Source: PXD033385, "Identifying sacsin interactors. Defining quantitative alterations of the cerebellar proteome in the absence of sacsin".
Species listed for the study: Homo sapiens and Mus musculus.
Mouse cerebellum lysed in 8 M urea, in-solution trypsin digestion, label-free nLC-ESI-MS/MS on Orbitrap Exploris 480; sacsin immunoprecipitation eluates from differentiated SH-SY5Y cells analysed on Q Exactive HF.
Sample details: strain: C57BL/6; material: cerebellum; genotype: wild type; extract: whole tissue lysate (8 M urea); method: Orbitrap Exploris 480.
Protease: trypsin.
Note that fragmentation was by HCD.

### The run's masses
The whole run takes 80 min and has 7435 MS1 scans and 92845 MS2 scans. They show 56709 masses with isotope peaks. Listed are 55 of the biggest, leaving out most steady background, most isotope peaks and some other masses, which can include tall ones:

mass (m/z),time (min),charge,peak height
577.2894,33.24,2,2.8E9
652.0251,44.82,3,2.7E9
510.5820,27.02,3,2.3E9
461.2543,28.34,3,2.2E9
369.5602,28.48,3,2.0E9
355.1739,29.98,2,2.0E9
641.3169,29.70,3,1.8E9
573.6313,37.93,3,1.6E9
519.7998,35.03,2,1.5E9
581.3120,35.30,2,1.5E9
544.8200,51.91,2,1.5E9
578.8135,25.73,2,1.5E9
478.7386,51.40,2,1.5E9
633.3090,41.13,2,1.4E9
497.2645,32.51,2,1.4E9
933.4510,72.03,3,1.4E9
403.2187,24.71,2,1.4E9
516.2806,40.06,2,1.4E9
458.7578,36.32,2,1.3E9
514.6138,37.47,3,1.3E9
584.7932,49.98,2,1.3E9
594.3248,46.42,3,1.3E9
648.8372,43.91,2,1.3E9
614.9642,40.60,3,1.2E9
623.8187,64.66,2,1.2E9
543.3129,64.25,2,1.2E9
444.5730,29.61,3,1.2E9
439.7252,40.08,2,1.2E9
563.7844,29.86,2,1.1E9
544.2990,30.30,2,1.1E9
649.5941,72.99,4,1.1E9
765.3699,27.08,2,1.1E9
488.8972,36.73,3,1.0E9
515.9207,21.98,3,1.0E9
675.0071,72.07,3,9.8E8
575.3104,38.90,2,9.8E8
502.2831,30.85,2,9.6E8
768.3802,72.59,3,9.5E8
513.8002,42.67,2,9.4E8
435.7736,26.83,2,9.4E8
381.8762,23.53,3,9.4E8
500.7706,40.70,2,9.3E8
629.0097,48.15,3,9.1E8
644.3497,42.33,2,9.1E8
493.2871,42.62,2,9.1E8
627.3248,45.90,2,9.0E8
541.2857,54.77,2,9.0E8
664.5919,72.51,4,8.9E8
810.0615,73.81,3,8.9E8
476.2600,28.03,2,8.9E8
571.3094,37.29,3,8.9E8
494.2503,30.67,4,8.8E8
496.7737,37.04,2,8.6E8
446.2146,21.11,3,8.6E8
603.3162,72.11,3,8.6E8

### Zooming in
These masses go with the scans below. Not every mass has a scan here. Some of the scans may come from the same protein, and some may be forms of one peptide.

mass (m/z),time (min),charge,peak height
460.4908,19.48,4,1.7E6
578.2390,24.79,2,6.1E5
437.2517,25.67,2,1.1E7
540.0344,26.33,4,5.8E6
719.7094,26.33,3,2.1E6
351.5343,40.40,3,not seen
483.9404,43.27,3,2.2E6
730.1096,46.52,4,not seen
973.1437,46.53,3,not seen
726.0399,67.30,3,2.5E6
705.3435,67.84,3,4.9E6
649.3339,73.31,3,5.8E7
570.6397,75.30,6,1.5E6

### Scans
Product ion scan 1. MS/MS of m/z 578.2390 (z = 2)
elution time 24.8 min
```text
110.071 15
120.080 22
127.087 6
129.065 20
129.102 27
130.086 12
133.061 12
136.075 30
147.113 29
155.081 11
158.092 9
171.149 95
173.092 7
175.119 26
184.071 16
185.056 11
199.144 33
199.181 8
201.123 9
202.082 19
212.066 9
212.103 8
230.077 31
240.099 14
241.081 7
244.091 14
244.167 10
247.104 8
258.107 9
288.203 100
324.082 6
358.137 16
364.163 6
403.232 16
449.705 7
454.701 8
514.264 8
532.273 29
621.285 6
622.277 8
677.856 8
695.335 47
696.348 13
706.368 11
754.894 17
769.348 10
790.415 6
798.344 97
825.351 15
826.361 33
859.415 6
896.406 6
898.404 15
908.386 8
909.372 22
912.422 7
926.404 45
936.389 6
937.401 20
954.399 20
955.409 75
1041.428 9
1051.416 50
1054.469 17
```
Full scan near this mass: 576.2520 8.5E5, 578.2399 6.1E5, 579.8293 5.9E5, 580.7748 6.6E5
Peptide call: NDQCYEDIR, 99%
Marked peaks:
```text
110.071 15 n/a
120.080 22 n/a
127.087 6 n/a
129.065 20 n/a
129.102 27 n/a
130.086 12 n/a
133.061 12 n/a
136.075 30 immonium Y
147.113 29 n/a
155.081 11 n/a
158.092 9 y(1)-NH3+
171.149 95 n/a
173.092 7 n/a
175.119 26 y(1)+
184.071 16 n/a
185.056 11 n/a
199.144 33 n/a
199.181 8 n/a
201.123 9 n/a
202.082 19 a(2)+
212.066 9 b(2)-H2O+
212.103 8 n/a
230.077 31 b(2)+
240.099 14 n/a
241.081 7 n/a
244.091 14 int(DQ)
244.167 10 n/a
247.104 8 n/a
258.107 9 n/a
288.203 100 y(2)+
324.082 6 n/a
358.137 16 b(3)+
364.163 6 n/a
403.232 16 y(3)+
449.705 7 n/a
454.701 8 y(7)-H2O++
514.264 8 y(4)-H2O+
532.273 29 y(4)+
621.285 6 n/a
622.277 8 n/a
677.856 8 n/a
695.335 47 y(5)+
696.348 13 n/a
706.368 11 n/a
754.894 17 n/a
769.348 10 n/a
790.415 6 n/a
798.344 97 y(6)+
825.351 15 n/a
826.361 33 n/a
859.415 6 n/a
896.406 6 n/a
898.404 15 n/a
908.386 8 y(7)-H2O+
909.372 22 y(7)-NH3+
912.422 7 n/a
926.404 45 y(7)+
936.389 6 n/a
937.401 20 n/a
954.399 20 n/a
955.409 75 n/a
1041.428 9 y(8)+
1051.416 50 n/a
1054.469 17 n/a
```

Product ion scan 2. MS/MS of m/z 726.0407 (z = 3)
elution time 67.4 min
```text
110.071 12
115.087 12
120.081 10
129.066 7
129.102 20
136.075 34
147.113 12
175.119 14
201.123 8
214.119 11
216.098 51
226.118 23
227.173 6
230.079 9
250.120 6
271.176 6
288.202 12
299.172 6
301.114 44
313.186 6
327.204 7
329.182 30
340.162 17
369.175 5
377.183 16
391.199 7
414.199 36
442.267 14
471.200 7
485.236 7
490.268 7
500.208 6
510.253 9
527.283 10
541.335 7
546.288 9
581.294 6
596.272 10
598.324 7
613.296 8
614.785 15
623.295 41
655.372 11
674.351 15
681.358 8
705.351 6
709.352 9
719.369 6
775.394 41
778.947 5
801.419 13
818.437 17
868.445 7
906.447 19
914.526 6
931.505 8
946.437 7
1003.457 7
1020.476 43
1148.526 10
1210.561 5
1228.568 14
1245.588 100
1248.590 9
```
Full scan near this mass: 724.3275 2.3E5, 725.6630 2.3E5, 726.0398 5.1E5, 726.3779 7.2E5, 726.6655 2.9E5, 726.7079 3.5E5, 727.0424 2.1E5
Peptide call: TNLIVNYLPQNMTQEELR, 99%
Marked peaks:
```text
110.071 12 n/a
115.087 12 n/a
120.081 10 n/a
129.066 7 n/a
129.102 20 n/a
136.075 34 immonium Y
147.113 12 n/a
175.119 14 y(1)+
201.123 8 n/a
214.119 11 int(VN)
216.098 51 b(2)+
226.118 23 int(PQ)
227.173 6 int(LI)
230.079 9 n/a
250.120 6 n/a
271.176 6 y(2)-NH3+
288.202 12 y(2)+
299.172 6 n/a
301.114 44 n/a
313.186 6 n/a
327.204 7 int(IVN)
329.182 30 b(3)+
340.162 17 int(PQN)
369.175 5 n/a
377.183 16 int(VNY)
391.199 7 int(NYL)
414.199 36 n/a
442.267 14 b(4)+
471.200 7 int(PQNM)
485.236 7 n/a
490.268 7 int(IVNY)
500.208 6 n/a
510.253 9 n/a
527.283 10 n/a
541.335 7 b(5)+
546.288 9 y(4)+
581.294 6 n/a
596.272 10 n/a
598.324 7 n/a
613.296 8 n/a
614.785 15 y(10)-NH3++
623.295 41 y(10)++
655.372 11 b(6)+
674.351 15 y(5)+
681.358 8 n/a
705.351 6 n/a
709.352 9 n/a
719.369 6 n/a
775.394 41 y(6)+
778.947 5 n/a
801.419 13 b(7)-NH3+
818.437 17 b(7)+
868.445 7 n/a
906.447 19 n/a
914.526 6 n/a
931.505 8 n/a
946.437 7 n/a
1003.457 7 y(8)-NH3+
1020.476 43 y(8)+
1148.526 10 y(9)+
1210.561 5 n/a
1228.568 14 y(10)-NH3+
1245.588 100 y(10)+
1248.590 9 n/a
```

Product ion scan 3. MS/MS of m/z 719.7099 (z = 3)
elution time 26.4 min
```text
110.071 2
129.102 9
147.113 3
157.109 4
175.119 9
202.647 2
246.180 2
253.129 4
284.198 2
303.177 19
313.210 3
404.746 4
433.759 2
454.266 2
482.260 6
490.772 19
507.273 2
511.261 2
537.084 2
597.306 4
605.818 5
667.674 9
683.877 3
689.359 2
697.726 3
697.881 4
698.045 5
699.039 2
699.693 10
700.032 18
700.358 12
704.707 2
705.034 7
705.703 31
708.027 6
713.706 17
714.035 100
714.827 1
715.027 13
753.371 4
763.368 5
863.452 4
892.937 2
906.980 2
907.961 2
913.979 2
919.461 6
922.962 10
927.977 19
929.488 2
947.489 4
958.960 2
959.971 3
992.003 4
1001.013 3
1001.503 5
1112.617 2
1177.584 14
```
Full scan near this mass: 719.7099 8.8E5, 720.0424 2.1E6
Peptide call: RRPLERGDTELAPSFEQR, 99%
Marked peaks:
```text
110.071 2 n/a
129.102 9 n/a
147.113 3 n/a
157.109 4 b(2)++
175.119 9 y(1)+
202.647 2 n/a
246.180 2 n/a
253.129 4 n/a
284.198 2 n/a
303.177 19 y(2)+
313.210 3 b(2)+
404.746 4 b(6)++
433.759 2 n/a
454.266 2 n/a
482.260 6 b(8)-NH3++
490.772 19 b(8)++
507.273 2 n/a
511.261 2 n/a
537.084 2 n/a
597.306 4 b(10)-NH3++
605.818 5 b(10)++
667.674 9 y(17)+++
683.877 3 n/a
689.359 2 b(12)-NH3++
697.726 3 n/a
697.881 4 b(12)++
698.045 5 n/a
699.039 2 n/a
699.693 10 n/a
700.032 18 n/a
700.358 12 n/a
704.707 2 n/a
705.034 7 n/a
705.703 31 n/a
708.027 6 n/a
713.706 17 parent-H2O+++
714.035 100 parent-NH3+++
714.827 1 n/a
715.027 13 n/a
753.371 4 y(13)++
763.368 5 y(6)+
863.452 4 b(15)++
892.937 2 n/a
906.980 2 n/a
907.961 2 n/a
913.979 2 n/a
919.461 6 b(16)-NH3++
922.962 10 y(16)++
927.977 19 b(16)++
929.488 2 y(8)-H2O+
947.489 4 y(8)+
958.960 2 n/a
959.971 3 n/a
992.003 4 b(17)++
1001.013 3 y(17)++
1001.503 5 n/a
1112.617 2 n/a
1177.584 14 y(10)+
```

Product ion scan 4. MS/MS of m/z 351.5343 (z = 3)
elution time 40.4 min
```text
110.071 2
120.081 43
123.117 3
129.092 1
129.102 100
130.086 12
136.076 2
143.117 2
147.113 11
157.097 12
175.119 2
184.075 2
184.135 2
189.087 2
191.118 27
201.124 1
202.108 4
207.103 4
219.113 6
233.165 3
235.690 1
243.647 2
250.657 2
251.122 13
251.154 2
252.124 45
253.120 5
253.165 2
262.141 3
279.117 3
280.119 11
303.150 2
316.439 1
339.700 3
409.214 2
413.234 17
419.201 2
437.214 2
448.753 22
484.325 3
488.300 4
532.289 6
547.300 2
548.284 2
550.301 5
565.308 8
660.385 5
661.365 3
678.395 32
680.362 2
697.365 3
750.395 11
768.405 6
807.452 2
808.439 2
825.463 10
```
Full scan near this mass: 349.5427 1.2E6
Peptide call: GVAFIRFDK, 99%
Marked peaks:
```text
110.071 2 n/a
120.081 43 immonium F
123.117 3 n/a
129.092 1 n/a
129.102 100 a(2)+
130.086 12 y(1)-NH3+
136.076 2 n/a
143.117 2 n/a
147.113 11 y(1)+
157.097 12 b(2)+
175.119 2 n/a
184.075 2 n/a
184.135 2 n/a
189.087 2 n/a
191.118 27 int(AF-CO)
201.124 1 n/a
202.108 4 n/a
207.103 4 n/a
219.113 6 int(AF)
233.165 3 n/a
235.690 1 n/a
243.647 2 n/a
250.657 2 n/a
251.122 13 n/a
251.154 2 n/a
252.124 45 n/a
253.120 5 n/a
253.165 2 n/a
262.141 3 y(2)+
279.117 3 n/a
280.119 11 n/a
303.150 2 n/a
316.439 1 n/a
339.700 3 y(5)++
409.214 2 n/a
413.234 17 y(6)++
419.201 2 int(RFD)
437.214 2 n/a
448.753 22 y(7)++
484.325 3 n/a
488.300 4 int(AFIR)
532.289 6 int(IRFD)
547.300 2 y(4)-H2O+
548.284 2 y(4)-NH3+
550.301 5 n/a
565.308 8 y(4)+
660.385 5 y(5)-H2O+
661.365 3 y(5)-NH3+
678.395 32 y(5)+
680.362 2 n/a
697.365 3 n/a
750.395 11 n/a
768.405 6 n/a
807.452 2 y(6)-H2O+
808.439 2 y(6)-NH3+
825.463 10 y(6)+
```

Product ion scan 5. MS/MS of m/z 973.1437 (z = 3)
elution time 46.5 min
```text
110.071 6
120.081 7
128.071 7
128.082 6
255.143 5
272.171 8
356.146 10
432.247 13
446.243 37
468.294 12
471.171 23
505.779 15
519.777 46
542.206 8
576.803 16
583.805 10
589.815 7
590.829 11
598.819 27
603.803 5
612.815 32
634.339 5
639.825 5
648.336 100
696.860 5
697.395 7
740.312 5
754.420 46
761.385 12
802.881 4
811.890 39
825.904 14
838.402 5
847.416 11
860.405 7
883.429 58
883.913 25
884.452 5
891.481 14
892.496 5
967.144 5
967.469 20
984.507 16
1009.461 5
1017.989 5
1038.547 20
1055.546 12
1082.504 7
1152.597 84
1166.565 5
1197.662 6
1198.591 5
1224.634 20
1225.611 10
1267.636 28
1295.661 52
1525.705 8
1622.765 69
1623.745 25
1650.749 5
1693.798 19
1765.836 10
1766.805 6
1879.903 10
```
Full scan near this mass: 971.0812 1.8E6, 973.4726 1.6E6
Peptide call: RLIQQDHFWAPEEDPATEGGATPVPR, 99%
Marked peaks:
```text
110.071 6 immonium H
120.081 7 immonium F
128.071 7 n/a
128.082 6 n/a
255.143 5 y(2)-NH3+
272.171 8 y(2)+
356.146 10 int(PEE)
432.247 13 n/a
446.243 37 b(7)++
468.294 12 y(4)+
471.171 23 int(PEED)
505.779 15 n/a
519.777 46 b(8)++
542.206 8 n/a
576.803 16 y(12)++
583.805 10 n/a
589.815 7 n/a
590.829 11 n/a
598.819 27 n/a
603.803 5 b(9)-H2O++
612.815 32 b(9)++
634.339 5 n/a
639.825 5 b(10)-NH3++
648.336 100 b(10)++
696.860 5 b(11)++
697.395 7 y(7)+
740.312 5 n/a
754.420 46 b(6)+
761.385 12 b(12)++
802.881 4 y(16)-H2O++
811.890 39 y(16)++
825.904 14 b(13)++
838.402 5 y(17)-H2O++
847.416 11 y(17)++
860.405 7 n/a
883.429 58 b(14)++
883.913 25 n/a
884.452 5 n/a
891.481 14 b(7)+
892.496 5 n/a
967.144 5 parent-H2O+++
967.469 20 b(16)++
984.507 16 y(10)+
1009.461 5 b(17)-NH3++
1017.989 5 b(17)++
1038.547 20 b(8)+
1055.546 12 y(11)+
1082.504 7 b(18)++
1152.597 84 y(12)+
1166.565 5 n/a
1197.662 6 n/a
1198.591 5 n/a
1224.634 20 b(9)+
1225.611 10 n/a
1267.636 28 y(13)+
1295.661 52 b(10)+
1525.705 8 y(15)+
1622.765 69 y(16)+
1623.745 25 n/a
1650.749 5 n/a
1693.798 19 y(17)+
1765.836 10 b(14)+
1766.805 6 n/a
1879.903 10 y(18)+
```

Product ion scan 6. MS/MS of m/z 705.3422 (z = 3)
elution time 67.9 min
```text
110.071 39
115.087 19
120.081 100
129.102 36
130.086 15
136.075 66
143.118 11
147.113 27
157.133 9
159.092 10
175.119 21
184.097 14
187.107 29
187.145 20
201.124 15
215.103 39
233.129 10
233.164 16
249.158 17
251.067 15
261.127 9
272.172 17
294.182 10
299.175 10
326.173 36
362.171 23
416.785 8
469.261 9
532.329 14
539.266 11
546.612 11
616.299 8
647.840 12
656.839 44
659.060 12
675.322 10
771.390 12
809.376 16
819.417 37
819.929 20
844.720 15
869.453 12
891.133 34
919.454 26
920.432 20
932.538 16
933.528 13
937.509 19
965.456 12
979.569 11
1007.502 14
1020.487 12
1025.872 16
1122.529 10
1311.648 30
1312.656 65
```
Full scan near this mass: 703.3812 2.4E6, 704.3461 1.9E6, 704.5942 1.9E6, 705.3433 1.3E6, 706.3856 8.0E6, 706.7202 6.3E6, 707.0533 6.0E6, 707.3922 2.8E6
Peptide call: no confident match

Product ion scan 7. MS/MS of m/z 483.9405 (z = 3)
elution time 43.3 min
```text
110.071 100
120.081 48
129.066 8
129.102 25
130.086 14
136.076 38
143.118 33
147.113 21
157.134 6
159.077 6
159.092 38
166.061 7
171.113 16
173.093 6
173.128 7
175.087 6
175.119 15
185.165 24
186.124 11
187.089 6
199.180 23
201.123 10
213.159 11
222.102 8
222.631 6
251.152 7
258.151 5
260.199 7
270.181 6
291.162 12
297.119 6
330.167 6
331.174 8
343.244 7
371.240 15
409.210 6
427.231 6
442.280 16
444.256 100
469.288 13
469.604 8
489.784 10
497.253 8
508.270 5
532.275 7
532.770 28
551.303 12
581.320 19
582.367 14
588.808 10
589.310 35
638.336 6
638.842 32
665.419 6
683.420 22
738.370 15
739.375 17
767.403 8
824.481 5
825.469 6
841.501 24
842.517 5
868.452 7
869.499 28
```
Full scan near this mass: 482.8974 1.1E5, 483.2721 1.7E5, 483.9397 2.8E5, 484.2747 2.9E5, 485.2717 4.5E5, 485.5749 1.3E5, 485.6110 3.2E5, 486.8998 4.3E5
Peptide call: (+43.01)-RVGIITWHPTAR, 50%; or something else, 50%
Marked peaks:
```text
110.071 100 immonium H
120.081 48 n/a
129.066 8 n/a
129.102 25 n/a
130.086 14 n/a
136.076 38 n/a
143.118 33 n/a
147.113 21 n/a
157.134 6 n/a
159.077 6 n/a
159.092 38 immonium W
166.061 7 n/a
171.113 16 n/a
173.093 6 n/a
173.128 7 n/a
175.087 6 n/a
175.119 15 y(1)+
185.165 24 n/a
186.124 11 n/a
187.089 6 n/a
199.180 23 n/a
201.123 10 n/a
213.159 11 n/a
222.102 8 n/a
222.631 6 y(4)++
251.152 7 n/a
258.151 5 n/a
260.199 7 n/a
270.181 6 int(VGI)
291.162 12 y(5)++
297.119 6 n/a
330.167 6 n/a
331.174 8 n/a
343.244 7 n/a
371.240 15 n/a
409.210 6 n/a
427.231 6 y(4)-NH3+
442.280 16 n/a
444.256 100 y(4)+
469.288 13 b(4)+
469.604 8 n/a
489.784 10 n/a
497.253 8 n/a
508.270 5 n/a
532.275 7 n/a
532.770 28 n/a
551.303 12 n/a
581.320 19 y(5)+
582.367 14 b(5)+
588.808 10 n/a
589.310 35 n/a
638.336 6 n/a
638.842 32 n/a
665.419 6 n/a
683.420 22 b(6)+
738.370 15 n/a
739.375 17 n/a
767.403 8 y(6)+
824.481 5 n/a
825.469 6 n/a
841.501 24 a(7)+
842.517 5 n/a
868.452 7 y(7)+
869.499 28 b(7)+
```

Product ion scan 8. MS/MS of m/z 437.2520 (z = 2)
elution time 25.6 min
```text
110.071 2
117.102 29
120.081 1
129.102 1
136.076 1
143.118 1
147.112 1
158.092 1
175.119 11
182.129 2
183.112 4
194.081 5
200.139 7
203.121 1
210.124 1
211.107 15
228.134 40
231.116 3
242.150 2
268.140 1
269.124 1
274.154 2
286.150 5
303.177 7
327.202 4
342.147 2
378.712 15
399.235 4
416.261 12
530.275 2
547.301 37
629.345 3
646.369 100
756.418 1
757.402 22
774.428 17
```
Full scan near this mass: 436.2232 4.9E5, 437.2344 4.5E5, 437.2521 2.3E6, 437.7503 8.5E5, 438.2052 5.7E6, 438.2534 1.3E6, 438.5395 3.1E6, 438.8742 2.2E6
Peptide call: VQVMLQR, 99%
Marked peaks:
```text
110.071 2 n/a
117.102 29 n/a
120.081 1 n/a
129.102 1 n/a
136.076 1 n/a
143.118 1 n/a
147.112 1 n/a
158.092 1 y(1)-NH3+
175.119 11 y(1)+
182.129 2 n/a
183.112 4 n/a
194.081 5 n/a
200.139 7 a(2)+
203.121 1 int(VM-CO)
210.124 1 b(2)-H2O+
211.107 15 b(2)-NH3+
228.134 40 b(2)+
231.116 3 int(VM)
242.150 2 int(LQ)
268.140 1 n/a
269.124 1 n/a
274.154 2 y(4)++
286.150 5 y(2)-NH3+
303.177 7 y(2)+
327.202 4 b(3)+
342.147 2 n/a
378.712 15 n/a
399.235 4 y(3)-NH3+
416.261 12 y(3)+
530.275 2 y(4)-NH3+
547.301 37 y(4)+
629.345 3 y(5)-NH3+
646.369 100 y(5)+
756.418 1 n/a
757.402 22 y(6)-NH3+
774.428 17 y(6)+
```

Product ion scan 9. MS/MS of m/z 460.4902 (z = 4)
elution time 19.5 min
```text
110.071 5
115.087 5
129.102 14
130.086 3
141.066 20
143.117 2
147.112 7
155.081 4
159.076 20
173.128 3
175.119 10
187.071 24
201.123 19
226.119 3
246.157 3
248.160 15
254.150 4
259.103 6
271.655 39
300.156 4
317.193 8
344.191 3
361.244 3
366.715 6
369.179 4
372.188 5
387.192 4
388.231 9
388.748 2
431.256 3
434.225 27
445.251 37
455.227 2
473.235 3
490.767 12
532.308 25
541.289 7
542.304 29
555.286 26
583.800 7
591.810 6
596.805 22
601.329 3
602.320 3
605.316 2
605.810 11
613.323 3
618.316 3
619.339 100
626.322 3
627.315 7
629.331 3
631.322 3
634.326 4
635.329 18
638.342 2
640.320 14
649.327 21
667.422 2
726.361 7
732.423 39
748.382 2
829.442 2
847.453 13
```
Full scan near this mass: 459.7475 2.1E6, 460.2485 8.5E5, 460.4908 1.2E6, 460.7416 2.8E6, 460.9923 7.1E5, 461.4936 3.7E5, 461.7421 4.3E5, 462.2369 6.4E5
Peptide call: STRGPRPDLETSPGAAAR, 99%
Marked peaks:
```text
110.071 5 n/a
115.087 5 n/a
129.102 14 n/a
130.086 3 n/a
141.066 20 n/a
143.117 2 n/a
147.112 7 n/a
155.081 4 n/a
159.076 20 n/a
173.128 3 n/a
175.119 10 y(1)+
187.071 24 n/a
201.123 19 n/a
226.119 3 int(PGA)
246.157 3 y(2)+
248.160 15 n/a
254.150 4 n/a
259.103 6 n/a
271.655 39 y(6)++
300.156 4 n/a
317.193 8 y(3)+
344.191 3 n/a
361.244 3 n/a
366.715 6 n/a
369.179 4 n/a
372.188 5 n/a
387.192 4 n/a
388.231 9 y(4)+
388.748 2 n/a
431.256 3 n/a
434.225 27 b(8)++
445.251 37 y(5)+
455.227 2 n/a
473.235 3 n/a
490.767 12 b(9)++
532.308 25 n/a
541.289 7 n/a
542.304 29 y(6)+
555.286 26 b(10)++
583.800 7 n/a
591.810 6 n/a
596.805 22 b(11)-H2O++
601.329 3 n/a
602.320 3 n/a
605.316 2 n/a
605.810 11 b(11)++
613.323 3 n/a
618.316 3 n/a
619.339 100 n/a
626.322 3 n/a
627.315 7 n/a
629.331 3 y(7)+
631.322 3 n/a
634.326 4 n/a
635.329 18 n/a
638.342 2 b(6)-NH3+
640.320 14 b(12)-H2O++
649.327 21 b(12)++
667.422 2 n/a
726.361 7 b(14)++
732.423 39 n/a
748.382 2 n/a
829.442 2 n/a
847.453 13 n/a
```
Likely co-fragmented peptide: ADISGNITK (2+, m/z 459.75): 147.112 = y(1)+ | 187.071 = b(2)+ | 248.160 = y(2)+ | 300.156 = b(3)+ | 361.244 = y(3)+ | 532.308 = y(5)+ | 619.339 = y(6)+ | 732.423 = y(7)+ | 847.453 = y(8)+

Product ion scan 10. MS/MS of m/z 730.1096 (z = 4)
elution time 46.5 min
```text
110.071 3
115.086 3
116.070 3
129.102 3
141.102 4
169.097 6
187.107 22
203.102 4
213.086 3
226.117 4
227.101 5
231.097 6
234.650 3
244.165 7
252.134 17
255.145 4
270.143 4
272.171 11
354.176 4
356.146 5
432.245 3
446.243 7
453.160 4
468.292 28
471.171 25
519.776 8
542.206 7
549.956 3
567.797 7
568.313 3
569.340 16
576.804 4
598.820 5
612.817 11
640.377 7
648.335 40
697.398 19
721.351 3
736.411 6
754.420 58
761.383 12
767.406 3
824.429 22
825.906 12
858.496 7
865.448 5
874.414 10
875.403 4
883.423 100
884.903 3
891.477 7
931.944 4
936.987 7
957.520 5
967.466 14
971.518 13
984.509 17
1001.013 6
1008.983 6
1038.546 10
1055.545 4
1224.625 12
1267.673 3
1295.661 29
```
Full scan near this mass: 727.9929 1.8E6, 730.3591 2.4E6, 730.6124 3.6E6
The same neutral mass as scan 5, in a different charge state and at about the same time. Recurring here: scan 5's b(14)++, b(16)++, y(2)+, y(4)+, y(7)+, y(10)+, y(11)+ and y(12)++.
Peptide call: RLIQQDHFWAPEEDPATEGGATPVPR, 99%
Marked peaks:
```text
110.071 3 immonium H
115.086 3 n/a
116.070 3 n/a
129.102 3 n/a
141.102 4 int(AP-CO)
169.097 6 int(AP)
187.107 22 n/a
203.102 4 int(TE-CO)
213.086 3 int(DP)
226.117 4 n/a
227.101 5 int(PE)
231.097 6 int(TE)
234.650 3 y(4)++
244.165 7 n/a
252.134 17 int(PAT-H2O)
255.145 4 y(2)-NH3+
270.143 4 int(PAT)
272.171 11 y(2)+
354.176 4 n/a
356.146 5 int(PEE)
432.245 3 n/a
446.243 7 b(7)++
453.160 4 n/a
468.292 28 y(4)+
471.171 25 int(PEED)
519.776 8 b(8)++
542.206 7 n/a
549.956 3 n/a
567.797 7 y(12)-H2O++
568.313 3 n/a
569.340 16 y(5)+
576.804 4 y(12)++
598.820 5 n/a
612.817 11 b(9)++
640.377 7 y(6)+
648.335 40 b(10)++
697.398 19 y(7)+
721.351 3 n/a
736.411 6 b(6)-H2O+
754.420 58 b(6)+
761.383 12 b(12)++
767.406 3 n/a
824.429 22 n/a
825.906 12 b(13)++
858.496 7 n/a
865.448 5 y(9)-H2O+
874.414 10 b(14)-H2O++
875.403 4 n/a
883.423 100 b(14)++
884.903 3 n/a
891.477 7 b(7)+
931.944 4 b(15)++
936.987 7 n/a
957.520 5 n/a
967.466 14 b(16)++
971.518 13 n/a
984.509 17 y(10)+
1001.013 6 n/a
1008.983 6 b(17)-H2O++
1038.546 10 b(8)+
1055.545 4 y(11)+
1224.625 12 b(9)+
1267.673 3 a(10)+
1295.661 29 b(10)+
```

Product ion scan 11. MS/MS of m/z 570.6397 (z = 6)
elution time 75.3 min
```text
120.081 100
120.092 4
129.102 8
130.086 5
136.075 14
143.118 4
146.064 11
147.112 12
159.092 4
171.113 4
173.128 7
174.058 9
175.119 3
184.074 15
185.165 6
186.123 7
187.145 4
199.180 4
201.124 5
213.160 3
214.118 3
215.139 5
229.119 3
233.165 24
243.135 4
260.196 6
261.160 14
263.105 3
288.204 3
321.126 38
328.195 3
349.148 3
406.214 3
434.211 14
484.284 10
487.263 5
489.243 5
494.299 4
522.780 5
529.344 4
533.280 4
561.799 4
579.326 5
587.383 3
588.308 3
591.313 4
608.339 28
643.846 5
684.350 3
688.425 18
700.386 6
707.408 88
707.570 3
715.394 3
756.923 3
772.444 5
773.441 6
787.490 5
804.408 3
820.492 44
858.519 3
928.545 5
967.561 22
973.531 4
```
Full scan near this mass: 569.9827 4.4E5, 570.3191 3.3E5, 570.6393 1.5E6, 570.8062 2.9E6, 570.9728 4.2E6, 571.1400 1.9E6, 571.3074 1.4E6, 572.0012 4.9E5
Peptide call: VGAGAPVYMAAVLEYLTAEILELAGNAARDNKK, 60%; or something else, 40%
Marked peaks:
```text
120.081 100 n/a
120.092 4 n/a
129.102 8 a(2)+
130.086 5 y(1)-NH3+
136.075 14 immonium Y
143.118 4 n/a
146.064 11 n/a
147.112 12 y(1)+
159.092 4 n/a
171.113 4 n/a
173.128 7 n/a
174.058 9 n/a
175.119 3 n/a
184.074 15 n/a
185.165 6 n/a
186.123 7 n/a
187.145 4 n/a
199.180 4 n/a
201.124 5 n/a
213.160 3 n/a
214.118 3 n/a
215.139 5 n/a
229.119 3 n/a
233.165 24 n/a
243.135 4 n/a
260.196 6 n/a
261.160 14 n/a
263.105 3 n/a
288.204 3 n/a
321.126 38 n/a
328.195 3 n/a
349.148 3 n/a
406.214 3 n/a
434.211 14 n/a
484.284 10 n/a
487.263 5 y(9)++
489.243 5 n/a
494.299 4 n/a
522.780 5 y(10)++
529.344 4 n/a
533.280 4 n/a
561.799 4 n/a
579.326 5 y(11)++
587.383 3 n/a
588.308 3 n/a
591.313 4 n/a
608.339 28 n/a
643.846 5 y(12)++
684.350 3 n/a
688.425 18 n/a
700.386 6 y(13)++
707.408 88 n/a
707.570 3 n/a
715.394 3 n/a
756.923 3 y(14)++
772.444 5 n/a
773.441 6 n/a
787.490 5 n/a
804.408 3 n/a
820.492 44 n/a
858.519 3 n/a
928.545 5 n/a
967.561 22 n/a
973.531 4 y(9)+
```

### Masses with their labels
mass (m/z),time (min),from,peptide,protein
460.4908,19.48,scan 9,STRGPRPDLETSPGAAAR,Carmil2
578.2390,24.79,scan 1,NDQCYEDIR,Coro1b
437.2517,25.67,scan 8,VQVMLQR,Carmil2
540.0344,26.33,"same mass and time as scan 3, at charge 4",RRPLERGDTELAPSFEQR,Carmil2
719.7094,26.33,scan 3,RRPLERGDTELAPSFEQR,Carmil2
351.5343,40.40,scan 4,GVAFIRFDK,Elavl1
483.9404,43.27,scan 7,(+43.01)-RVGIITWHPTAR (uncertain),"Coro1b, if the peptide is right"
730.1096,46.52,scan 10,RLIQQDHFWAPEEDPATEGGATPVPR,Carmil2
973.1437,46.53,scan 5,RLIQQDHFWAPEEDPATEGGATPVPR,Carmil2
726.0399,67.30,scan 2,TNLIVNYLPQNMTQEELR,Elavl1
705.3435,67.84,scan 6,unknown,-
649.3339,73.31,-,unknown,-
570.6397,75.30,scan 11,VGAGAPVYMAAVLEYLTAEILELAGNAARDNKK (uncertain),"Hist2h2aa1 (or a close relative), if the peptide is right"

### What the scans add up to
- Scans 2 and 4: 2 peptides of ELAV-like protein 1 (Elavl1, P70372). These scans cover residues 20-37 and 148-156 of its 326 residues.
- Scans 3, 5, 8, 9 and 10: 4 peptides of Capping protein, Arp2/3 and myosin-I linker protein 2 (Carmil2, Q3V3V9). These scans cover residues 955-980, 997-1014 and 1083-1107 of its 1296 residues.